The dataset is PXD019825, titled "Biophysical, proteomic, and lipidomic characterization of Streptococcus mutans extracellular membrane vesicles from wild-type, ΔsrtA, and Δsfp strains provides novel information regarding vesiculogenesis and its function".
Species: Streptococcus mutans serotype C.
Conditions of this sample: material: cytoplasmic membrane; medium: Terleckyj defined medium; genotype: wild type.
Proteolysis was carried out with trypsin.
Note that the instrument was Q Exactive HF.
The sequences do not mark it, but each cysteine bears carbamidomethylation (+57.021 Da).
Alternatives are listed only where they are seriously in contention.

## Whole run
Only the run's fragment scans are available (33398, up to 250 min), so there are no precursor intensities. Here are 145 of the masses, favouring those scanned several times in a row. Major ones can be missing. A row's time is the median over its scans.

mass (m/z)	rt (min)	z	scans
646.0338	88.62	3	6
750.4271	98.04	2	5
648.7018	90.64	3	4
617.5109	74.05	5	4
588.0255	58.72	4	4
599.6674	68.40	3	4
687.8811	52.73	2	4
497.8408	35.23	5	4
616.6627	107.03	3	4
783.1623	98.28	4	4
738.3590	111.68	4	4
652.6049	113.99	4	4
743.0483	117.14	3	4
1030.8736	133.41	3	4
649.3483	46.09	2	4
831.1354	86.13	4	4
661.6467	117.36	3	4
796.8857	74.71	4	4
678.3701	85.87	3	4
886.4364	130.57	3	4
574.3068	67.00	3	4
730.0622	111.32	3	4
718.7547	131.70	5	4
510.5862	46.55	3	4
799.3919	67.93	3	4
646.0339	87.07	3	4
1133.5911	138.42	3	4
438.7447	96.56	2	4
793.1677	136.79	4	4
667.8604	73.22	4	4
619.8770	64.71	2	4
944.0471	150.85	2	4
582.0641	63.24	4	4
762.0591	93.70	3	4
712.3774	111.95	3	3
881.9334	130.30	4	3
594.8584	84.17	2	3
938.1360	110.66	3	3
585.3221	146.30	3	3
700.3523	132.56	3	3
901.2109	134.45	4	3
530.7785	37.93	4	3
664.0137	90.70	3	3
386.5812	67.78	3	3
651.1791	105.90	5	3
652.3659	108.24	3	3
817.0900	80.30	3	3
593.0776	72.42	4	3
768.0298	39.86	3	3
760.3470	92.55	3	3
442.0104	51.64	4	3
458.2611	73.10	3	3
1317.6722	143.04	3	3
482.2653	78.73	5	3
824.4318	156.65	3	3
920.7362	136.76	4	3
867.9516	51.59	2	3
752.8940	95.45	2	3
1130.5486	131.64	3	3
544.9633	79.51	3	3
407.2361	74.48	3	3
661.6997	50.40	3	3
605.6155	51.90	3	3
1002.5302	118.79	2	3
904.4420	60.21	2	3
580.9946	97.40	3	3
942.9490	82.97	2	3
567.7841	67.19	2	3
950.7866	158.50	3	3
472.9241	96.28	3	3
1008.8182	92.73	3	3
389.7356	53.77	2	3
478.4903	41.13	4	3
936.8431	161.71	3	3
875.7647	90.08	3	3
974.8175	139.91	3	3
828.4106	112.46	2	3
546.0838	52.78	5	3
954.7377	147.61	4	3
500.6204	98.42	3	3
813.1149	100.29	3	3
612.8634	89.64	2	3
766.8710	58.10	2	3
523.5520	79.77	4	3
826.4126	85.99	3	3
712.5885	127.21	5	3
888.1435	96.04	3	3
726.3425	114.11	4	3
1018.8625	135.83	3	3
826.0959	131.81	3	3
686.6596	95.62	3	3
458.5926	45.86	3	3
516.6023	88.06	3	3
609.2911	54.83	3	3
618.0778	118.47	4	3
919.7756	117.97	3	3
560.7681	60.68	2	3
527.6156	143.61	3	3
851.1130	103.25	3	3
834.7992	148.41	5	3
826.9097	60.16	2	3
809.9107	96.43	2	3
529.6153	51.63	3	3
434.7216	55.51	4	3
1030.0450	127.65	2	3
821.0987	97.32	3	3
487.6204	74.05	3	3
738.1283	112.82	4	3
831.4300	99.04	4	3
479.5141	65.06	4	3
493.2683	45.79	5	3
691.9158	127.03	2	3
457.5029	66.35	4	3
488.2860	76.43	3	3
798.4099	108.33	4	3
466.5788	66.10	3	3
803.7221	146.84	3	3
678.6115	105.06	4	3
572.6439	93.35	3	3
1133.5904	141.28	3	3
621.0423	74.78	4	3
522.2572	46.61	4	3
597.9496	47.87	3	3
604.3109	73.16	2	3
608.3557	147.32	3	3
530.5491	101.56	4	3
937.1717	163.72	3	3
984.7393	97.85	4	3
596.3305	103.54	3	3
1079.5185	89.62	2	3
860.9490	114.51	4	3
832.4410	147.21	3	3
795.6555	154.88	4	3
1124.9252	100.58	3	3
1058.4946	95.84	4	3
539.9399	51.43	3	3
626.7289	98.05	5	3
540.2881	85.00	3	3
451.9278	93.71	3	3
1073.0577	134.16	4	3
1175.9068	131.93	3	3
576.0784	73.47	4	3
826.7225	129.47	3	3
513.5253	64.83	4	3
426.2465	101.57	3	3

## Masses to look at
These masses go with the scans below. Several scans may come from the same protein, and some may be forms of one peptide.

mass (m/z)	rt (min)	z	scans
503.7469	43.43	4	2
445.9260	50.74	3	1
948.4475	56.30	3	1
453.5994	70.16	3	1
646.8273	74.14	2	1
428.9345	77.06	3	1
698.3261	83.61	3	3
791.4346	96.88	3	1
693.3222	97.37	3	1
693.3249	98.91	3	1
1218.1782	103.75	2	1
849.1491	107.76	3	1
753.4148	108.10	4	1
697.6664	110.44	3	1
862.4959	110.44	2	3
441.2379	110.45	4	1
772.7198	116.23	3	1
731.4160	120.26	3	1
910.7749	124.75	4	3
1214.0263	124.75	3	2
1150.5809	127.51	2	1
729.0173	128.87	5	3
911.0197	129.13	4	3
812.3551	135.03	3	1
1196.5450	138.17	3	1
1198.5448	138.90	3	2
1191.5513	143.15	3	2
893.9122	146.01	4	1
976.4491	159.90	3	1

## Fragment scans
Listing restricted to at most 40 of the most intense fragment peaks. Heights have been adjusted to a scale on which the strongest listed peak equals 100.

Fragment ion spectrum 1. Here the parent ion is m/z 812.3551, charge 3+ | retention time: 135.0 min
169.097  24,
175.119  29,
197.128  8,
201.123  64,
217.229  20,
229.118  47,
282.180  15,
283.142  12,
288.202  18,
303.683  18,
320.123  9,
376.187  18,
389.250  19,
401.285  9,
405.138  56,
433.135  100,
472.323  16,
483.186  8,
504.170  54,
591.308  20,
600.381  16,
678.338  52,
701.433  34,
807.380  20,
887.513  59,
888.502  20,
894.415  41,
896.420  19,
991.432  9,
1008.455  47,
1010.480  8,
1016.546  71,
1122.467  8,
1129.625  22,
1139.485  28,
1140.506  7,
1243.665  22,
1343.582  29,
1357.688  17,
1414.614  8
Peak assignments: -
Proposed peptides: no confident match

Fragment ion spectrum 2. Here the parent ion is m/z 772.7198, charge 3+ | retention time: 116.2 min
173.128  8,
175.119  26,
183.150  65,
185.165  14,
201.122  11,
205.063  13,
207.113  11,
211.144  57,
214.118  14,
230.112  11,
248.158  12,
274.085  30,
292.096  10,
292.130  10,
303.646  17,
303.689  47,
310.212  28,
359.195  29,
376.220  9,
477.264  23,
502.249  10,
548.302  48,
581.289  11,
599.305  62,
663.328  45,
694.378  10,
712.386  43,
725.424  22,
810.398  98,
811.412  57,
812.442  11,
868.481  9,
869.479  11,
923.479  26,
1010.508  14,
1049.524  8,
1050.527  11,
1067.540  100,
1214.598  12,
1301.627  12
Peak assignments: 173.128: int(SL-CO) | 183.150: a2 | 201.122: int(SL) | 205.063: int(GM(+15.99)) | 211.144: b2 | 230.112: int(TQ) | 248.158: y2 | 274.085: int(GM(+15.99)S-H2O) | 292.096: int(GM(+15.99)S) | 292.130: int(SFG) | 310.212: b3 | 359.195: y3-NH3 | 376.220: y3 | 477.264: y4 | 548.302: y5 | 581.289: b6-H2O | 599.305: b6 | 663.328: y6 | 694.378: b7-H2O | 712.386: b7 | 810.398: y7 | 868.481: b9 | 923.479: y8 | 1010.508: y9 | 1049.524: y10-H2O | 1050.527: y10-H2O 13C | 1067.540: y10 | 1214.598: y11 | 1301.627: y12
Proposed peptides:
* PIVSSDIVGM(+15.99)SFGSLFDATQTK [0.99]

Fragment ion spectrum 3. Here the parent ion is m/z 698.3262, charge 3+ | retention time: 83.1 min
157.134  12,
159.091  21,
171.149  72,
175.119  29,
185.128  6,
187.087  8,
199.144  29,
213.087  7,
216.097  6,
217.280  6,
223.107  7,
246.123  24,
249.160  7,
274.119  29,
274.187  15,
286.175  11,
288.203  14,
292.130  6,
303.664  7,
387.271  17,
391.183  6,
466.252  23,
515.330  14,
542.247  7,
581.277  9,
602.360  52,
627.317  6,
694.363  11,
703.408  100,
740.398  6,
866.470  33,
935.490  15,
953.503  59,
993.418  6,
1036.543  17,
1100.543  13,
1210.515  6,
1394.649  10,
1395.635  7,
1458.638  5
Peak assignments: 159.091: W immonium | 171.149: a2 | 175.119: y1 | 199.144: b2 | 216.097: int(SQ) | 246.123: int(SW-CO) | 274.119: int(SW) | 274.187: y2 | 286.175: b3 | 387.271: y3 | 515.330: y4 | 602.360: y5 | 703.408: y6 | 866.470: y7 | 935.490: y8-H2O | 953.503: y8 | 1036.543: y9-CH4SO | 1100.543: y9 | 1394.649: y12-CH4SO | 1458.638: y12
Proposed peptides:
* VVSWYDNEM(+15.99)SYTSQLVR [0.99]

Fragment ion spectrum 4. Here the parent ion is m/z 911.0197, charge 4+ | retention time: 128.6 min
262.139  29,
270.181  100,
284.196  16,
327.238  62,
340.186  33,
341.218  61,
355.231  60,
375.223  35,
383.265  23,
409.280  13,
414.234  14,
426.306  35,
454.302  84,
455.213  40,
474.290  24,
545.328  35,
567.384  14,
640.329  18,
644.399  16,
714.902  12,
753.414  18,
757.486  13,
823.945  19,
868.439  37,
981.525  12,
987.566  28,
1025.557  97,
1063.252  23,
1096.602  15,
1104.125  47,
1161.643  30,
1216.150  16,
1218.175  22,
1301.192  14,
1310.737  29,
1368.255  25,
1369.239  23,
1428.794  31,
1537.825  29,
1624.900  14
Peak assignments: 262.139: y2 | 270.181: int(GLV) | 284.196: int(IGL) | 327.238: a4 | 340.186: int(IPE) | 355.231: b4 | 375.223: y3 | 383.265: int(IGLV) | 414.234: int(LN(+0.98)GK) | 426.306: a5 | 454.302: b5 | 455.213: int(PELN(+0.98)) | 474.290: y4 | 545.328: y5 | 567.384: b6 | 640.329: int(PELN(+0.98)GK) | 644.399: y6 | 714.902: y14^2 | 757.486: y7 | 987.566: y9 | 1025.557: y30^3 | 1063.252: y31^3 | 1104.125: y22^2 | 1161.643: y23^2 | 1218.175: y24^2 | 1310.737: y26^2 | 1368.255: y27^2 | 1369.239: b28-H2O^2 | 1428.794: y14 | 1537.825: y30^2 | 1624.900: y16
Proposed peptides:
* AIGLVIPELN(+0.98)GKLDGAAQRVPVPTGSVTELVAVLDK [0.85]
* other [0.15]

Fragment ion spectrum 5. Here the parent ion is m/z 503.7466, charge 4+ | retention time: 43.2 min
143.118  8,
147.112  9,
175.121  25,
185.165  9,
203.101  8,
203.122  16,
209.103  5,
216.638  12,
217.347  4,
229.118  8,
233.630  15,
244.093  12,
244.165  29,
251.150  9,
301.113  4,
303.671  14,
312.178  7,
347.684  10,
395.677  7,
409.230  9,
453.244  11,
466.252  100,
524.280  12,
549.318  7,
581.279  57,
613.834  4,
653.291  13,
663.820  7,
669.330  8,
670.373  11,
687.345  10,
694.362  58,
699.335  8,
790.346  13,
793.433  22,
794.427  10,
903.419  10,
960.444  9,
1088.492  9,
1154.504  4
Peak assignments: 175.121: y1 | 203.101: b2 | 209.103: int(HA) | 229.118: int(LD) | 233.630: y4^2 | 244.093: int(DQ) | 251.150: int(IH) | 301.113: int(GDQ) | 312.178: y2 | 347.684: y6^2 | 409.230: y3 | 453.244: b4 | 466.252: y4 | 524.280: b5 | 581.279: y5 | 669.330: b6-H2O | 687.345: b6 | 694.362: y6 | 793.433: y7 | 960.444: b9 | 1088.492: b10
Proposed peptides:
* TTIHAYTGDQMVLDGPHR [0.99]

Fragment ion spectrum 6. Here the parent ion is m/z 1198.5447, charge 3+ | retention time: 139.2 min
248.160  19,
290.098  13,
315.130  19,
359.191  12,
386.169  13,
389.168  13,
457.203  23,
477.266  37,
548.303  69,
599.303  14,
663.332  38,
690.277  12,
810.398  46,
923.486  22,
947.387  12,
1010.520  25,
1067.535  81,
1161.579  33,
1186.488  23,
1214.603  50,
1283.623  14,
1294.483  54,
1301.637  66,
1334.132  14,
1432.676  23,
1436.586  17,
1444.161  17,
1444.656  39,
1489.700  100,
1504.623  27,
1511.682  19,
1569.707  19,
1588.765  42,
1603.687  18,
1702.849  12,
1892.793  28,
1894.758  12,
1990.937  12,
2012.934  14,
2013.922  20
Peak assignments: -
Proposed peptides: unidentified

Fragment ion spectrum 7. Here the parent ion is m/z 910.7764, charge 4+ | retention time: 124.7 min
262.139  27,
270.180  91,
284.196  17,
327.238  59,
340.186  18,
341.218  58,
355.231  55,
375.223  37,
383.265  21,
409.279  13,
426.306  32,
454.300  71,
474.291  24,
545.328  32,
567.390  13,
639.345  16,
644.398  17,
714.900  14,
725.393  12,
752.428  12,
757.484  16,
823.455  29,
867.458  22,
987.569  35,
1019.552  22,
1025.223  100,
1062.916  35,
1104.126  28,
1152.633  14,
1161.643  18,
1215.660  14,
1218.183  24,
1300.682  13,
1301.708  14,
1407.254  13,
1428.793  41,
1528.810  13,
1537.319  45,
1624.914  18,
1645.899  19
Relative to scan 4, the neutral mass is about 0.97 Da lighter. The peaks in common include that scan's y7, y9, y14, y14^2, y16, y22^2, y23^2 and y24^2. Shifted by that mass, divided by the ion's charge: scan 4's y30^2 to 1537.319, y30^3 to 1025.223, y31^3 to 1062.916.
Peak assignments: 262.139: y2 | 270.180: int(GLV) | 284.196: int(IGL) | 327.238: a4 | 340.186: int(IPE) | 355.231: b4 | 375.223: y3 | 383.265: int(IGLV) | 426.306: a5 | 454.300: b5 | 474.291: y4 | 545.328: y5 | 567.390: b6 | 639.345: int(PELNGK) | 644.398: y6 | 714.900: y14^2 | 757.484: y7 | 987.569: y9 | 1025.223: y30^3 | 1062.916: y31^3 | 1104.126: y22^2 | 1152.633: y34^3 | 1161.643: y23^2 | 1218.183: y24^2 | 1301.708: y26-H2O^2 | 1428.793: y14 | 1528.810: y30-NH3^2 | 1537.319: y30^2 | 1624.914: y16
Proposed peptides:
* AIGLVIPELNGKLDGAAQRVPVPTGSVTELVAVLDK [0.90]

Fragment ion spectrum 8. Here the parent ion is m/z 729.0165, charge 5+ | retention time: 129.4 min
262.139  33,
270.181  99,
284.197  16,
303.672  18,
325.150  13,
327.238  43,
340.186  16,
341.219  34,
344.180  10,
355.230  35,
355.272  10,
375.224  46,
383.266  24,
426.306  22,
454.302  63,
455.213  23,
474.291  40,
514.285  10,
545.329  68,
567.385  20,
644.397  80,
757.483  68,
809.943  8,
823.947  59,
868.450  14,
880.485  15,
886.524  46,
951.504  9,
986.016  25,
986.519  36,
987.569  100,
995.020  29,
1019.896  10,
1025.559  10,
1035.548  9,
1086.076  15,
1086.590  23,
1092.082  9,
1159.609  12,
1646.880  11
The same neutral mass as scan 4, in a different charge state. Recurring here: that scan's y2, y3, y4, y5, y6, y7, y9 and y30^3.
Peak assignments: 262.139: y2 | 270.181: int(GLV) | 284.197: int(IGL) | 327.238: a4 | 340.186: int(IPE) | 344.180: int(TEL) | 355.230: b4 | 375.224: y3 | 383.266: int(IGLV) | 426.306: a5 | 454.302: b5 | 455.213: int(PELN(+0.98)) | 474.291: y4 | 545.329: y5 | 567.385: b6 | 644.397: y6 | 757.483: y7 | 886.524: y8 | 987.569: y9 | 1025.559: y30^3
Proposed peptides:
* AIGLVIPELN(+0.98)GKLDGAAQRVPVPTGSVTELVAVLDK [0.65]
* AIGLVIPELNGKLDGAAQRVPVPTGSVTELVAVLDK as its M+1 isotope [0.15]
* AIGLVIPELNGKLDGAAQ(+0.98)RVPVPTGSVTELVAVLDK [0.05]
* other [0.15]

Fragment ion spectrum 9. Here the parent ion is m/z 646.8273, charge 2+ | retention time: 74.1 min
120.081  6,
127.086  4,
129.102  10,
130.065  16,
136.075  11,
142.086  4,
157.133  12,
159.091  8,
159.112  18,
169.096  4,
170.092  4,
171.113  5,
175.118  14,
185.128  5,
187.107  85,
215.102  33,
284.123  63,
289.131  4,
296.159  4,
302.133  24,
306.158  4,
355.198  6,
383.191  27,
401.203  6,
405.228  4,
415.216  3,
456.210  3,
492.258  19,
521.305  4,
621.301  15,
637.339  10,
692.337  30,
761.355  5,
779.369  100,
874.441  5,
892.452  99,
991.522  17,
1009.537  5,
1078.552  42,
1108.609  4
Peak assignments: 175.118: y1 | 187.107: a2 | 215.102: b2 | 284.123: b3-H2O | 289.131: y2-NH3 | 302.133: b3 | 306.158: y2 | 383.191: b4-H2O | 401.203: b4 | 405.228: y3 | 492.258: y4 | 621.301: y5 | 692.337: y6 | 761.355: y7-H2O | 779.369: y7 | 874.441: y8-H2O | 892.452: y8 | 991.522: y9 | 1078.552: y10
Proposed peptides:
* DVSVLSAESVMR [0.99]

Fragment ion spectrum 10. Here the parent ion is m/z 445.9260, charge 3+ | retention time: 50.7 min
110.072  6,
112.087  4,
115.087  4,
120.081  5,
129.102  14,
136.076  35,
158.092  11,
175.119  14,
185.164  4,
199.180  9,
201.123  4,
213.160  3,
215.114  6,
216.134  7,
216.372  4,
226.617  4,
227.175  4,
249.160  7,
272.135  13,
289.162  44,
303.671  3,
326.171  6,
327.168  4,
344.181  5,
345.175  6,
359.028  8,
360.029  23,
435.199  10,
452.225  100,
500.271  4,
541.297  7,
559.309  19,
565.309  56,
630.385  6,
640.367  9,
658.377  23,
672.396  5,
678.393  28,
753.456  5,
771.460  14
Peak assignments: 112.087: R-NH3 immonium | 136.076: Y immonium | 158.092: y1-NH3 | 175.119: y1 | 185.164: int(LV-CO) | 199.180: int(LL-CO) | 213.160: int(LV) | 215.114: y2-NH3 | 216.134: b2 | 226.617: y4^2 | 227.175: int(LL) | 272.135: y3-NH3 | 289.162: y3 | 326.171: int(ETL-H2O) | 327.168: b3-H2O | 344.181: int(ETL) | 345.175: b3 | 435.199: y4-NH3 | 452.225: y4 | 541.297: b5-H2O | 559.309: b5 | 565.309: y5 | 630.385: a6 | 640.367: b6-H2O | 658.377: b6 | 678.393: y6 | 753.456: b7-H2O | 771.460: b7
Proposed peptides:
* SKETLVLLYGGR [0.99]

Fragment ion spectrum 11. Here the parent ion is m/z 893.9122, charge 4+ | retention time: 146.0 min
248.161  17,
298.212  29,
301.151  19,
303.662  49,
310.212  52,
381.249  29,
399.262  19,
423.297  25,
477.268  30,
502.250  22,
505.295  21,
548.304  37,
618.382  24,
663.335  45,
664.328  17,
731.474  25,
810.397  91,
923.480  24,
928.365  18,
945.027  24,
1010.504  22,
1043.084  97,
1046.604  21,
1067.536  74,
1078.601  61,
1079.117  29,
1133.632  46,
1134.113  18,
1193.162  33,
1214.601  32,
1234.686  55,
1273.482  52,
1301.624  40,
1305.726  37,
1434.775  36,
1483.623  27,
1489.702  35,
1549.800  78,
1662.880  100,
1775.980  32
Relative to scan 2, this peptide measures about 1256.48 Da heavier. Shared peaks include that scan's y5, y6, y7, y8, y9, y10, y11 and y12.
Peak assignments: 248.161: y2 | 301.151: int(ATQ) | 310.212: int(PIV) | 477.268: y4 | 548.304: y5 | 663.335: y6 | 810.397: y7 | 923.480: y8 | 928.365: b9 | 1010.504: y9 | 1067.536: y10 | 1214.601: y11 | 1273.482: b12 | 1301.624: y12 | 1483.623: b14 | 1489.702: y14
Proposed peptides:
* AAAN(+0.98)ESYGYTEDPIVSSDIVGMSFGSLFDATQTK [0.75]
* other [0.25]

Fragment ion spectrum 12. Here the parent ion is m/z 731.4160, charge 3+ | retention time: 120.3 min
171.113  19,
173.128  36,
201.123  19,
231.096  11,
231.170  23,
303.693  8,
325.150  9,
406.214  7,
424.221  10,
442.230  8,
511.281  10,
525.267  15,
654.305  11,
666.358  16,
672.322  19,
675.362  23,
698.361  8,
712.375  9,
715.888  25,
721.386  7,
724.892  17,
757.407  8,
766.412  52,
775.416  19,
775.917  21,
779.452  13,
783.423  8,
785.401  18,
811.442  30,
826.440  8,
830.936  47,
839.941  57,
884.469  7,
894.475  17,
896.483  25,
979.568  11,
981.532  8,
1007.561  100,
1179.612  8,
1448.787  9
Peak assignments: 171.113: int(VA) | 201.123: a2 | 231.096: int(TE) | 231.170: y2 | 442.230: int(PTGSV) | 666.358: b14-H2O^2 | 675.362: b14^2 | 712.375: b7 | 715.888: b15-H2O^2 | 724.892: b15^2 | 766.412: b16-H2O^2 | 775.416: b16^2 | 775.917: b16^2 13C | 811.442: b8 | 830.936: b17-H2O^2 | 839.941: b17^2 | 896.483: b18^2 | 979.568: a10 | 981.532: b20^2 | 1007.561: b10 | 1448.787: b15
Proposed peptides:
* LDGAAQRVPVPTGSVTELVAVL [0.90]

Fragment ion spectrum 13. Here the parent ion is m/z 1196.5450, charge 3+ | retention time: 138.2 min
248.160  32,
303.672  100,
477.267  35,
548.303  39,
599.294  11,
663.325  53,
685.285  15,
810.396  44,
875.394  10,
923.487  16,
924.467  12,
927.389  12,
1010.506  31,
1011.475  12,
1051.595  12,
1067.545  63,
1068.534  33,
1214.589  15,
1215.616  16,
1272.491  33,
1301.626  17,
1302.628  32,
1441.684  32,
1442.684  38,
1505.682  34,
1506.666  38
Relative to scan 2, the neutral mass is about 1271.48 Da heavier. The peaks in common include scan 2's y5, y6, y7, y8, y9, y10, y11 and y12.
Peak assignments: 248.160: y2 | 477.267: y4 | 548.303: y5 | 599.294: y11-NH3^2 | 663.325: y6 | 810.396: y7 | 923.487: y8 | 927.389: b9 | 1010.506: y9 | 1067.545: y10 | 1214.589: y11 | 1272.491: b12 | 1301.626: y12 | 1441.684: y14-CH4SO | 1442.684: y14-CH4SO 13C | 1505.682: y14
Proposed peptides:
* AAANESYGYTEDPIVSSDIVGM(+15.99)SFGSLFDATQTK [0.90]

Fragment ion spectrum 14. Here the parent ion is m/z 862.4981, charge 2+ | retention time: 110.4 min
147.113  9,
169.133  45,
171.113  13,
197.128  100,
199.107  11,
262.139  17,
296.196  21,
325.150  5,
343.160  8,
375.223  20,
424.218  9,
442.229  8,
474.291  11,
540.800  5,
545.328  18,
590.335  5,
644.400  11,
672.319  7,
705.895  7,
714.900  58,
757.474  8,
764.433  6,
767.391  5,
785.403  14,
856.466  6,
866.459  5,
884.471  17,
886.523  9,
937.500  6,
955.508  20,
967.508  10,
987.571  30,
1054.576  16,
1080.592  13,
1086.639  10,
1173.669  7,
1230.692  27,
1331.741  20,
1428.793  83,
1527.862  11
Against scan 7, the neutral mass is about 1916.09 Da lighter. Shared peaks include that scan's y3, y4, y5, y6, y7, y9, y14 and y14^2.
Peak assignments: 147.113: y1 | 169.133: a2 | 171.113: int(VA) | 197.128: b2 | 199.107: int(PT) | 262.139: y2 | 296.196: b3 | 343.160: int(PTGS) | 375.223: y3 | 442.229: int(PTGSV) | 474.291: y4 | 545.328: y5 | 644.400: y6 | 705.895: y14-H2O^2 | 714.900: y14^2 | 757.474: y7 | 764.433: y15^2 | 886.523: y8 | 967.508: b10 | 987.571: y9 | 1080.592: b11 | 1086.639: y10 | 1173.669: y11 | 1230.692: y12 | 1331.741: y13 | 1428.793: y14 | 1527.862: y15
Proposed peptides:
* VPVPTGSVTELVAVLDK [0.99]

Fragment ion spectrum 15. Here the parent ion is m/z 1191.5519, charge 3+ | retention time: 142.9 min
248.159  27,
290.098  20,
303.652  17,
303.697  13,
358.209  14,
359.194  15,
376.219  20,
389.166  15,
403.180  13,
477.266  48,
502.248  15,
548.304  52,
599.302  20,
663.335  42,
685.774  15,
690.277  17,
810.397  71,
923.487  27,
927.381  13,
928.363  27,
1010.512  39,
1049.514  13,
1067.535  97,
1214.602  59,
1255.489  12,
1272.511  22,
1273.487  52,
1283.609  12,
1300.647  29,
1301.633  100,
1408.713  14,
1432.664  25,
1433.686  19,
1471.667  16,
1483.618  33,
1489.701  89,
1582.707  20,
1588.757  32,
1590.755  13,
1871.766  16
Against scan 13, this peptide measures about 14.98 Da lighter. Shared peaks include that scan's y5, y6, y7, y8, y9, y10, y11 and y12.
Peak assignments: 248.159: y2 | 290.098: int(SSD) | 358.209: y3-H2O | 359.194: y3-NH3 | 376.219: y3 | 389.166: int(VSSD) | 403.180: int(SSDI) | 477.266: y4 | 548.304: y5 | 599.302: y11-NH3^2 | 663.335: y6 | 690.277: b7-H2O | 810.397: y7 | 923.487: y8 | 928.363: b9 | 1010.512: y9 | 1049.514: y10-H2O | 1067.535: y10 | 1214.602: y11 | 1255.489: b12-H2O | 1273.487: b12 | 1283.609: y12-H2O | 1301.633: y12 | 1432.664: y13 | 1471.667: y14-H2O | 1483.618: b14 | 1489.701: y14 | 1582.707: b15 | 1588.757: y15 | 1871.766: b18
Proposed peptides:
* AAAN(+0.98)ESYGYTEDPIVSSDIVGMSFGSLFDATQTK [0.85]
* other [0.15]

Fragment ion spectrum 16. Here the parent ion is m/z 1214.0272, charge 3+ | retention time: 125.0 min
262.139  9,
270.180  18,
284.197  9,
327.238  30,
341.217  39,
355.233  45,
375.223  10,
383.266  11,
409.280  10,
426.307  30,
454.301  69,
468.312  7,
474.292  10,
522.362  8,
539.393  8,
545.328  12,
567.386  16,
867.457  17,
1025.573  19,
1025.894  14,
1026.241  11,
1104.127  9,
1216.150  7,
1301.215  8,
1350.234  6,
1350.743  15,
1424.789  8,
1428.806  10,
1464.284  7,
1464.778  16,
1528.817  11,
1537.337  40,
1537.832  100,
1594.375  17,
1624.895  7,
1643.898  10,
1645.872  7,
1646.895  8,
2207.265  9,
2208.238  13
Same neutral mass as scan 7, in a different charge state and at about the same time. Recurring here: scan 7's y2, y3, y4, y5, y14, y16, y22^2 and y30^2.
Peak assignments: 262.139: y2 | 270.180: int(GLV) | 284.197: int(IGL) | 327.238: a4 | 355.233: b4 | 375.223: y3 | 383.266: int(IGLV) | 426.307: a5 | 454.301: b5 | 474.292: y4 | 539.393: a6 | 545.328: y5 | 567.386: b6 | 1104.127: y22^2 | 1428.806: y14 | 1528.817: y30-NH3^2 | 1537.337: y30^2 | 1537.832: y30^2 13C | 1624.895: y16 | 2207.265: y22
Proposed peptides:
* AIGLVIPELNGKLDGAAQRVPVPTGSVTELVAVLDK [0.90]

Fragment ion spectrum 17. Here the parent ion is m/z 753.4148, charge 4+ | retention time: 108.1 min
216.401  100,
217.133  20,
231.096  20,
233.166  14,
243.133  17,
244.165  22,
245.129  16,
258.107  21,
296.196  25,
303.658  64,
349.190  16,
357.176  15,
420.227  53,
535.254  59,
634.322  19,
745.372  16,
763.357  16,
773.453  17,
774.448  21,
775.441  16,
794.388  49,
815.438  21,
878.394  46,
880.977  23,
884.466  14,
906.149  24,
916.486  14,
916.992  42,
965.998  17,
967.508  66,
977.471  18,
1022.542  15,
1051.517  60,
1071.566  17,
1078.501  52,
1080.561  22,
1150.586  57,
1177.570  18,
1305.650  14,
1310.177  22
Peak assignments: 258.107: int(N(+0.98)AA) | 296.196: b3 | 349.190: y3 | 357.176: int(VN(+0.98)AA) | 420.227: y4 | 535.254: y5 | 634.322: y6 | 763.357: y7 | 878.394: y8 | 880.977: y16^2 | 916.486: y17^2 | 967.508: b10 | 977.471: y9 | 1078.501: y10 | 1177.570: y11 | 1305.650: y12
Proposed peptides:
* VPVPTGSVTELVAVLDKKVTVDEVN(+0.98)AAMK [0.99]

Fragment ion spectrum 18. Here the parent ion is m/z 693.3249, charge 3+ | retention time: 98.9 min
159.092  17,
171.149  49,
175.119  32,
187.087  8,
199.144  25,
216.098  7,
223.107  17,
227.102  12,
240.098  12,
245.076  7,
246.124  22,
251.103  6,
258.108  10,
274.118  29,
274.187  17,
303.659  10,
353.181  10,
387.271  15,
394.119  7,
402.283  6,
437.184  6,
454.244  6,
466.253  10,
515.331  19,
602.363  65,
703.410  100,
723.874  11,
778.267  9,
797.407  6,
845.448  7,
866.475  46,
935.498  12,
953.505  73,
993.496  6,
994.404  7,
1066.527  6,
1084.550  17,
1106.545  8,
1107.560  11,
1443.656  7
Against scan 3, the neutral mass is about 15.00 Da lighter. Recurring here: scan 3's y1, y2, y3, y4, y5, y6, y7 and y8. Shifted by that mass: scan 3's y12 to 1443.656.
Peak assignments: 159.092: W immonium | 171.149: a2 | 175.119: y1 | 199.144: b2 | 216.098: int(SQ) | 223.107: int(SY-CO) | 245.076: int(N(+0.98)E) | 246.124: int(SW-CO) | 251.103: int(SY) | 274.118: int(SW) | 274.187: y2 | 387.271: y3 | 437.184: int(SWY) | 454.244: b4-H2O | 515.331: y4 | 602.363: y5 | 703.410: y6 | 866.475: y7 | 935.498: y8-H2O | 953.505: y8 | 1066.527: y9-H2O | 1084.550: y9 | 1443.656: y12
Proposed peptides:
* VVSWYDN(+0.98)EMSYTSQLVR [0.80]
* VVSWYDNEMSYTSQLVR as its M+1 isotope [0.15]

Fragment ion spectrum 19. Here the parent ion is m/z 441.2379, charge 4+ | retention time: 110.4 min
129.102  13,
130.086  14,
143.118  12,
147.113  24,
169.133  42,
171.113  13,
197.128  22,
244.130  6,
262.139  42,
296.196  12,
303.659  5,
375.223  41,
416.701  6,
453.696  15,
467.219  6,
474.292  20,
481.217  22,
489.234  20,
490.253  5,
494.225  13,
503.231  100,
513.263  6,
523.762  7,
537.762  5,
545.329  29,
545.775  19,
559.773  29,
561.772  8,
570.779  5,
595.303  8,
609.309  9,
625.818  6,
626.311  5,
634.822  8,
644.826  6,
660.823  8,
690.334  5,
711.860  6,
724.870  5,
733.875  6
Compared with scan 14, the neutral mass is about 37.94 Da heavier. Recurring here: that scan's b2, b3, y1, y2, y3, y4 and y5. Moved by the same mass, divided by the ion's charge: scan 14's y14^2 to 733.875.
Peak assignments: 129.102: y1-H2O | 130.086: y1-NH3 | 143.118: int(VA-CO) | 147.113: y1 | 169.133: a2 | 171.113: int(VA) | 197.128: b2 | 244.130: y2-H2O | 262.139: y2 | 296.196: b3 | 375.223: y3 | 474.292: y4 | 513.263: y9^2 | 545.329: y5 | 625.818: y12-H2O^2 | 626.311: y12-NH3^2 | 634.822: y12^2 | 724.870: y14-H2O^2 | 733.875: y14^2
Proposed peptides:
* VPVPTGSVTELVAVLDK with a calcium ion in place of two protons (+37.947 Da); the site is not settled [0.90]

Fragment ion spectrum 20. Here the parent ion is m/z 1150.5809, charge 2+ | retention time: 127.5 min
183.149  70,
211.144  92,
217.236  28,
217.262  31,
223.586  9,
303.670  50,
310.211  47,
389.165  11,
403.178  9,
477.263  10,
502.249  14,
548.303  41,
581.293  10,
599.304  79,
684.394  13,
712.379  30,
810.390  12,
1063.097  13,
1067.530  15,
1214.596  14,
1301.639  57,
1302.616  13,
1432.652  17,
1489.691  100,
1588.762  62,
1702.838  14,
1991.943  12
Relative to scan 2, the neutral mass is about 15.99 Da lighter. Recurring here: that scan's b6, b7, y4, y5, y7, y10, y11 and y12.
Peak assignments: 183.149: a2 | 211.144: b2 | 310.211: b3 | 389.165: int(VSSD) | 403.178: int(SSDI) | 477.263: y4 | 548.303: y5 | 581.293: b6-H2O | 599.304: b6 | 684.394: a7 | 712.379: b7 | 810.390: y7 | 1067.530: y10 | 1214.596: y11 | 1301.639: y12 | 1432.652: y13 | 1489.691: y14 | 1588.762: y15
Proposed peptides:
* PIVSSDIVGMSFGSLFDATQTK [0.99]

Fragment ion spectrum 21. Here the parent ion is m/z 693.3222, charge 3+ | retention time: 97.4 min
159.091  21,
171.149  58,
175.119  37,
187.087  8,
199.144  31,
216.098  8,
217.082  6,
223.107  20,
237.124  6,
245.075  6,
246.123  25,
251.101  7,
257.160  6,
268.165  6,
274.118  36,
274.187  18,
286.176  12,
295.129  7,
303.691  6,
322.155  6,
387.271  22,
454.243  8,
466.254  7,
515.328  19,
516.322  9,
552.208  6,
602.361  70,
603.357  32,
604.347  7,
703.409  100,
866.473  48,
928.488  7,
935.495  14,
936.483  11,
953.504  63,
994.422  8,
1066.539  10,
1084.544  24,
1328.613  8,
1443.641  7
Compared with scan 3, this peptide measures about 15.01 Da lighter. The peaks in common include scan 3's y1, y2, y3, y4, y5, y6, y7 and y8. Shifted by that mass: scan 3's y12 to 1443.641.
Peak assignments: 159.091: W immonium | 171.149: a2 | 175.119: y1 | 199.144: b2 | 216.098: int(SQ) | 217.082: int(N(+0.98)E-CO) | 223.107: int(SY-CO) | 245.075: int(N(+0.98)E) | 246.123: int(SW-CO) | 251.101: int(SY) | 257.160: y2-NH3 | 268.165: b3-H2O | 274.118: int(SW) | 274.187: y2 | 286.176: b3 | 387.271: y3 | 454.243: b4-H2O | 515.328: y4 | 552.208: int(SWYD) | 602.361: y5 | 703.409: y6 | 866.473: y7 | 935.495: y8-H2O | 936.483: y8-NH3 | 953.504: y8 | 994.422: b8 | 1066.539: y9-H2O | 1084.544: y9 | 1328.613: y11 | 1443.641: y12
Proposed peptides:
* VVSWYDN(+0.98)EMSYTSQLVR [0.95]

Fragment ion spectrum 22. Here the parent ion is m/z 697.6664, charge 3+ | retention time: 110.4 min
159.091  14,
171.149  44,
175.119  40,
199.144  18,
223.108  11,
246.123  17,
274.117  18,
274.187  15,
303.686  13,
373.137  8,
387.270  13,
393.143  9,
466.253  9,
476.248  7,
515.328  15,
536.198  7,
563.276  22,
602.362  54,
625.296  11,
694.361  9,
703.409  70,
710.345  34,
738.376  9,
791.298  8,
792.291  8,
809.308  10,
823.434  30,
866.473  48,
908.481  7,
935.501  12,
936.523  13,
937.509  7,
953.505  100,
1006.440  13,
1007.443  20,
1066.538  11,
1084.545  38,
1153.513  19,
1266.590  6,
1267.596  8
Against scan 3, this peptide measures about 1.98 Da lighter. Recurring here: that scan's y1, y2, y3, y4, y5, y6, y7 and y8.
Peak assignments: 159.091: W immonium | 171.149: a2 | 175.119: y1 | 199.144: b2 | 246.123: int(SW-CO) | 274.117: int(SW) | 274.187: y2 | 373.137: int(DNE(+14.02)) | 387.270: y3 | 393.143: int(YDN) | 515.328: y4 | 536.198: int(YDNE(+14.02)) | 602.362: y5 | 703.409: y6 | 866.473: y7 | 935.501: y8-H2O | 953.505: y8 | 1007.443: b8 | 1066.538: y9-H2O | 1084.545: y9
Proposed peptides:
* VVSWYDNE(+14.02)MSYTSQLVR [0.55]
* VVSWYD(+14.02)NEMSYTSQLVR [0.30]
* other [0.15]

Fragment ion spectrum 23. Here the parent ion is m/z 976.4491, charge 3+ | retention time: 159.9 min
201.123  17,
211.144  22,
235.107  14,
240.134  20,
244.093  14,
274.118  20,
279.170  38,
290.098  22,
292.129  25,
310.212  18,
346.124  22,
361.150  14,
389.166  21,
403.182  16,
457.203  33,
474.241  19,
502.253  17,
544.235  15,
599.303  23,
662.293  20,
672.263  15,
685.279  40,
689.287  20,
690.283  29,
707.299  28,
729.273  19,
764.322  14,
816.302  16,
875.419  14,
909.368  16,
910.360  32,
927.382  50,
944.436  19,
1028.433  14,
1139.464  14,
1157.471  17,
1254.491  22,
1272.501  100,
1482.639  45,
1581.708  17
Peak assignments: 201.123: int(SL) | 211.144: int(PI) | 235.107: int(SF) | 244.093: int(NE) | 274.118: int(SFG-H2O) | 279.170: y2 | 290.098: int(SSD) | 292.129: int(SFG) | 310.212: int(PIV) | 346.124: int(TED) | 389.166: int(VSSD) | 403.182: int(SSDI) | 457.203: b5 | 544.235: b6 | 599.303: int(PIVSSD) | 689.287: b7-H2O | 707.299: b7 | 764.322: b8 | 909.368: b9-H2O | 910.360: b9-NH3 | 927.382: b9 | 1028.433: b10 | 1139.464: b11-H2O | 1157.471: b11 | 1254.491: b12-H2O | 1272.501: b12 | 1482.639: b14 | 1581.708: b15
Proposed peptides:
* AAANESYGYTEDPIVSSDIVGMSFGSLF [0.90]

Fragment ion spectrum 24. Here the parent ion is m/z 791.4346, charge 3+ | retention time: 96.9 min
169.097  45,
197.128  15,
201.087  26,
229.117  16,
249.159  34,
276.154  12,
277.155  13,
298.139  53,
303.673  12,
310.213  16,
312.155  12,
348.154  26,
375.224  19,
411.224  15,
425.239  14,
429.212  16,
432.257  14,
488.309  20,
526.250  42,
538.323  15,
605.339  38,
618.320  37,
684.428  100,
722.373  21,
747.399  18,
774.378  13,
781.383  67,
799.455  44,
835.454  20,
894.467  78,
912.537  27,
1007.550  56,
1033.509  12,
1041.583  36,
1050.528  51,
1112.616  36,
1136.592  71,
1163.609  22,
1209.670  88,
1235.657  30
Peak assignments: 169.097: int(PA) | 197.128: int(PV) | 229.117: int(ID) | 249.159: a2 | 276.154: y2 | 277.155: b2 | 298.139: int(PAE) | 310.213: int(PVI) | 312.155: int(DPV) | 375.224: y3 | 411.224: int(IPAE) | 425.239: int(IDPV) | 488.309: y4 | 526.250: int(PAEID) | 538.323: int(PVIVE) | 605.339: y11^2 | 684.428: y6 | 747.399: b6 | 799.455: y7 | 912.537: y8 | 1033.509: b9-NH3 | 1041.583: y9 | 1050.528: b9 | 1112.616: y10 | 1163.609: b10 | 1209.670: y11
Proposed peptides:
* YIDNKITMAIPAEIDPVIVEK [0.99]
Further peaks fit a co-eluting peptide: EAFVEIIYGEGISR [z=2] - 201.087: b2 | 348.154: b3 | 432.257: y4 | 618.320: y6 | 781.383: y7 | 894.467: y8 | 1007.550: y9 | 1136.592: y10 | 1235.657: y11

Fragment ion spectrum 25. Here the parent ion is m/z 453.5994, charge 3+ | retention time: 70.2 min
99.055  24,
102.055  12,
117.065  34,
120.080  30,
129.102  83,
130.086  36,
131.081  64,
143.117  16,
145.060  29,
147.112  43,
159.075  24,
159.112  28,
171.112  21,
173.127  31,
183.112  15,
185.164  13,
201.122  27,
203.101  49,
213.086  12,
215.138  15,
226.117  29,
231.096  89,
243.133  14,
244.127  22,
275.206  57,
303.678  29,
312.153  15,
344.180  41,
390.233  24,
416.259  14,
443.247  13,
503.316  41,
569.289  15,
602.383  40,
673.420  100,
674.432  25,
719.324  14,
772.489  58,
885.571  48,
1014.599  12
Peak assignments: 102.055: E immonium | 117.065: a2 | 129.102: y1-H2O | 130.086: y1-NH3 | 143.117: int(VA-CO) | 145.060: b2 | 147.112: y1 | 171.112: int(VA) | 173.127: int(VT-CO) | 183.112: int(VT-H2O) | 201.122: int(VT) | 203.101: int(TE-CO) | 213.086: int(TE-H2O) | 215.138: int(EL-CO) | 226.117: b3-H2O | 231.096: int(TE) | 243.133: int(EL) | 244.127: b3 | 275.206: y2 | 344.180: int(TEL) | 390.233: y3 | 443.247: int(VTEL) | 503.316: y4 | 569.289: b6-H2O | 602.383: y5 | 673.420: y6 | 772.489: y7 | 885.571: y8
Proposed peptides:
* GSVTELVAVLDKK [0.99]

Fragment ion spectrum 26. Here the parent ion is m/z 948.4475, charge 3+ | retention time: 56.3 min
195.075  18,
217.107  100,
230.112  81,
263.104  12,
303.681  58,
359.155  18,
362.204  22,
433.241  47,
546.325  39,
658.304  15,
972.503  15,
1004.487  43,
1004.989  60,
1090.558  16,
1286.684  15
Peak assignments: 230.112: b2 | 263.104: int(FD) | 359.155: b3 | 362.204: y3 | 433.241: y4 | 546.325: y5 | 658.304: int(PSETDK) | 972.503: y9-NH3 | 1004.487: y18^2 | 1004.989: y18^2 13C | 1090.558: y10 | 1286.684: y12-CH4SO
Proposed peptides:
* TQEFDSQPSETDKLM(+15.99)TNDTIIASQK [0.90]

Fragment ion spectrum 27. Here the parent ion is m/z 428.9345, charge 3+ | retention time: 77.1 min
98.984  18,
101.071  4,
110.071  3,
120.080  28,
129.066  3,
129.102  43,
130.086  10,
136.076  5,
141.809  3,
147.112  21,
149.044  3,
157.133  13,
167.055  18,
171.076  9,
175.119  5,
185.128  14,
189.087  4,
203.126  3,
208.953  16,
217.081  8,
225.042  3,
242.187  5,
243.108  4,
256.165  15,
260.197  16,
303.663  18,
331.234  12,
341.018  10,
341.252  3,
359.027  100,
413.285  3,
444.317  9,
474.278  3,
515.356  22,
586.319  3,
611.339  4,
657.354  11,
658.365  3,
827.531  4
Peak assignments: 101.071: Q immonium | 129.102: y1-H2O | 130.086: y1-NH3 | 147.112: y1 | 189.087: a2 | 217.081: b2 | 242.187: y2-H2O | 256.165: int(AIA) | 260.197: y2 | 331.234: y3 | 444.317: y4 | 515.356: y5 | 586.319: b5 | 657.354: b6 | 827.531: y8
Proposed peptides:
* TDLKQAIALALK [0.99]

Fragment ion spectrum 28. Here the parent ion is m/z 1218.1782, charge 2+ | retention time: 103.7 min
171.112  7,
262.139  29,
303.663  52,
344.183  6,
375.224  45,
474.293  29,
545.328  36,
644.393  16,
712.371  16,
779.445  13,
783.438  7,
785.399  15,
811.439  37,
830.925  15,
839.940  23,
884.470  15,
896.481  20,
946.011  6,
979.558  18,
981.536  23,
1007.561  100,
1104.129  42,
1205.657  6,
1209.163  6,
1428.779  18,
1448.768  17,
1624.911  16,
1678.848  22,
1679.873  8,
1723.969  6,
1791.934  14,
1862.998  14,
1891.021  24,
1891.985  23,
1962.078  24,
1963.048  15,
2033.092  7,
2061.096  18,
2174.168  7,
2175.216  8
Relative to scan 12, the neutral mass is about 243.12 Da heavier. The peaks in common include scan 12's b7, b8, b10, b15, b17^2, b18^2 and b20^2. Shifted by that mass: that scan's y2 to 474.293 (y4 here).
Peak assignments: 171.112: int(VA) | 262.139: y2 | 344.183: int(TEL) | 375.224: y3 | 474.293: y4 | 545.328: y5 | 644.393: y6 | 712.371: b7 | 811.439: b8 | 830.925: b17-H2O^2 | 839.940: b17^2 | 896.481: b18^2 | 946.011: b19^2 | 981.536: b20^2 | 1007.561: b10 | 1104.129: y22^2 | 1205.657: b12 | 1209.163: p-H2O^2 | 1428.779: y14 | 1448.768: b15 | 1624.911: y16 | 1678.848: b17 | 1723.969: y17 | 1791.934: b18 | 1891.021: b19 | 1962.078: b20 | 2061.096: b21
Proposed peptides:
* LDGAAQRVPVPTGSVTELVAVLDK [0.99]

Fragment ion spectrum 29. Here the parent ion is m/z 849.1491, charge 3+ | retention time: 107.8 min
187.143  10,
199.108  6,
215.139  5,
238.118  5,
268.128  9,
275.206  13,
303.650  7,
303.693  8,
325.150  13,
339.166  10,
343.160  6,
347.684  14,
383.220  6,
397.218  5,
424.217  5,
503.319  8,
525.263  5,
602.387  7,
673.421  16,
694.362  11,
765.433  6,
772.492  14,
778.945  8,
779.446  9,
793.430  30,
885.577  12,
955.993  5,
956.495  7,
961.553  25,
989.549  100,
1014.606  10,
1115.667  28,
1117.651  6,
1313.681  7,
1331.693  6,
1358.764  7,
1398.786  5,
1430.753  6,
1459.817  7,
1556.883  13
Compared with scan 25, the neutral mass is about 1186.65 Da heavier. Recurring here: scan 25's y2, y4, y5, y6, y7 and y8. Shifted by that mass: scan 25's b2 to 1331.693 (b14 here), b3 to 1430.753 (b15 here).
Peak assignments: 199.108: int(PT) | 268.128: b3 | 275.206: y2 | 339.166: b4 | 343.160: int(PTGS) | 347.684: b7^2 | 397.218: b8^2 | 503.319: y4 | 602.387: y5 | 673.421: y6 | 694.362: b7 | 765.433: a8 | 772.492: y7 | 778.945: y15^2 | 779.446: y15^2 13C | 793.430: b8 | 885.577: y8 | 961.553: a10 | 989.549: b10 | 1014.606: y9 | 1115.667: y10 | 1313.681: b14-H2O | 1331.693: b14 | 1358.764: y13 | 1430.753: b15 | 1459.817: y14 | 1556.883: y15
Proposed peptides:
* LD(-18.01)GAAQRVPVPTGSVTELVAVLDKK [0.85]
* other [0.15]

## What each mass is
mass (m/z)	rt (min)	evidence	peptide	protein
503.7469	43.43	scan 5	TTIHAYTGDQMVLDGPHR	gapC
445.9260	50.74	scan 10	SKETLVLLYGGR	ddl
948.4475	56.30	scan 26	TQEFDSQPSETDKLM(+15.99)TNDTIIASQK	ddl
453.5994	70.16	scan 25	GSVTELVAVLDKK	gapC
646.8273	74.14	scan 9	DVSVLSAESVMR	ddl
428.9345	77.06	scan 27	TDLKQAIALALK	ddl
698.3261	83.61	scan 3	VVSWYDNEM(+15.99)SYTSQLVR	gapC
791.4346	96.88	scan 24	YIDNKITMAIPAEIDPVIVEK	ddl
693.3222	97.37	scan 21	VVSWYDN(+0.98)EMSYTSQLVR	gapC
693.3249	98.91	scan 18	VVSWYDN(+0.98)EMSYTSQLVR (uncertain)	gapC
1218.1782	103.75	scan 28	LDGAAQRVPVPTGSVTELVAVLDK	gapC
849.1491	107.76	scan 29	LD(-18.01)GAAQRVPVPTGSVTELVAVLDKK	gapC
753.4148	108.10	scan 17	VPVPTGSVTELVAVLDKKVTVDEVN(+0.98)AAMK	gapC
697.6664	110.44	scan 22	VVSWYDNE(+14.02)MSYTSQLVR (site uncertain)	gapC
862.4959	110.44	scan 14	VPVPTGSVTELVAVLDK	gapC
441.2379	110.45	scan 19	VPVPTGSVTELVAVLDK + a calcium ion in place of two protons (+37.947 Da) (site open)	gapC
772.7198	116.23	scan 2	PIVSSDIVGM(+15.99)SFGSLFDATQTK	gapC
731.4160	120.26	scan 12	LDGAAQRVPVPTGSVTELVAVL	gapC
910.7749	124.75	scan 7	AIGLVIPELNGKLDGAAQRVPVPTGSVTELVAVLDK	gapC
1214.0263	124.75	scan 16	AIGLVIPELNGKLDGAAQRVPVPTGSVTELVAVLDK	gapC
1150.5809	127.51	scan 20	PIVSSDIVGMSFGSLFDATQTK	gapC
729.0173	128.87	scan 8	AIGLVIPELN(+0.98)GKLDGAAQRVPVPTGSVTELVAVLDK (modification uncertain)	gapC
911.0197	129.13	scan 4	AIGLVIPELN(+0.98)GKLDGAAQRVPVPTGSVTELVAVLDK	gapC
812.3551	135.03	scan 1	unknown	-
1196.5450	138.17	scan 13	AAANESYGYTEDPIVSSDIVGM(+15.99)SFGSLFDATQTK	gapC
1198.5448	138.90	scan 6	unknown	-
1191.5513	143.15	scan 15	AAAN(+0.98)ESYGYTEDPIVSSDIVGMSFGSLFDATQTK	gapC
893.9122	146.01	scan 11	AAAN(+0.98)ESYGYTEDPIVSSDIVGMSFGSLFDATQTK (uncertain)	gapC, if the peptide is right
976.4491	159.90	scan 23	AAANESYGYTEDPIVSSDIVGMSFGSLF	gapC

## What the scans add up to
- Scans 2, 3, 4, 5, 7, 8, 12, 13, 14, 15, 16, 17, 18, 19, 20, 21, 22, 23, 25, 28 and 29: 12 peptides of Glyceraldehyde-3-phosphate dehydrogenase (gapC, Q8DVV3). These scans cover residues 177-194, 218-299 and 311-327 of its 337 residues. Scan 11 may belong here too.
- Scans 9, 10, 24, 26 and 27: 5 peptides of D-alanine--D-alanine ligase (ddl, P95803). These scans cover residues 2-13, 18-29, 52-76, 190-201 and 248-268 of its 349 residues.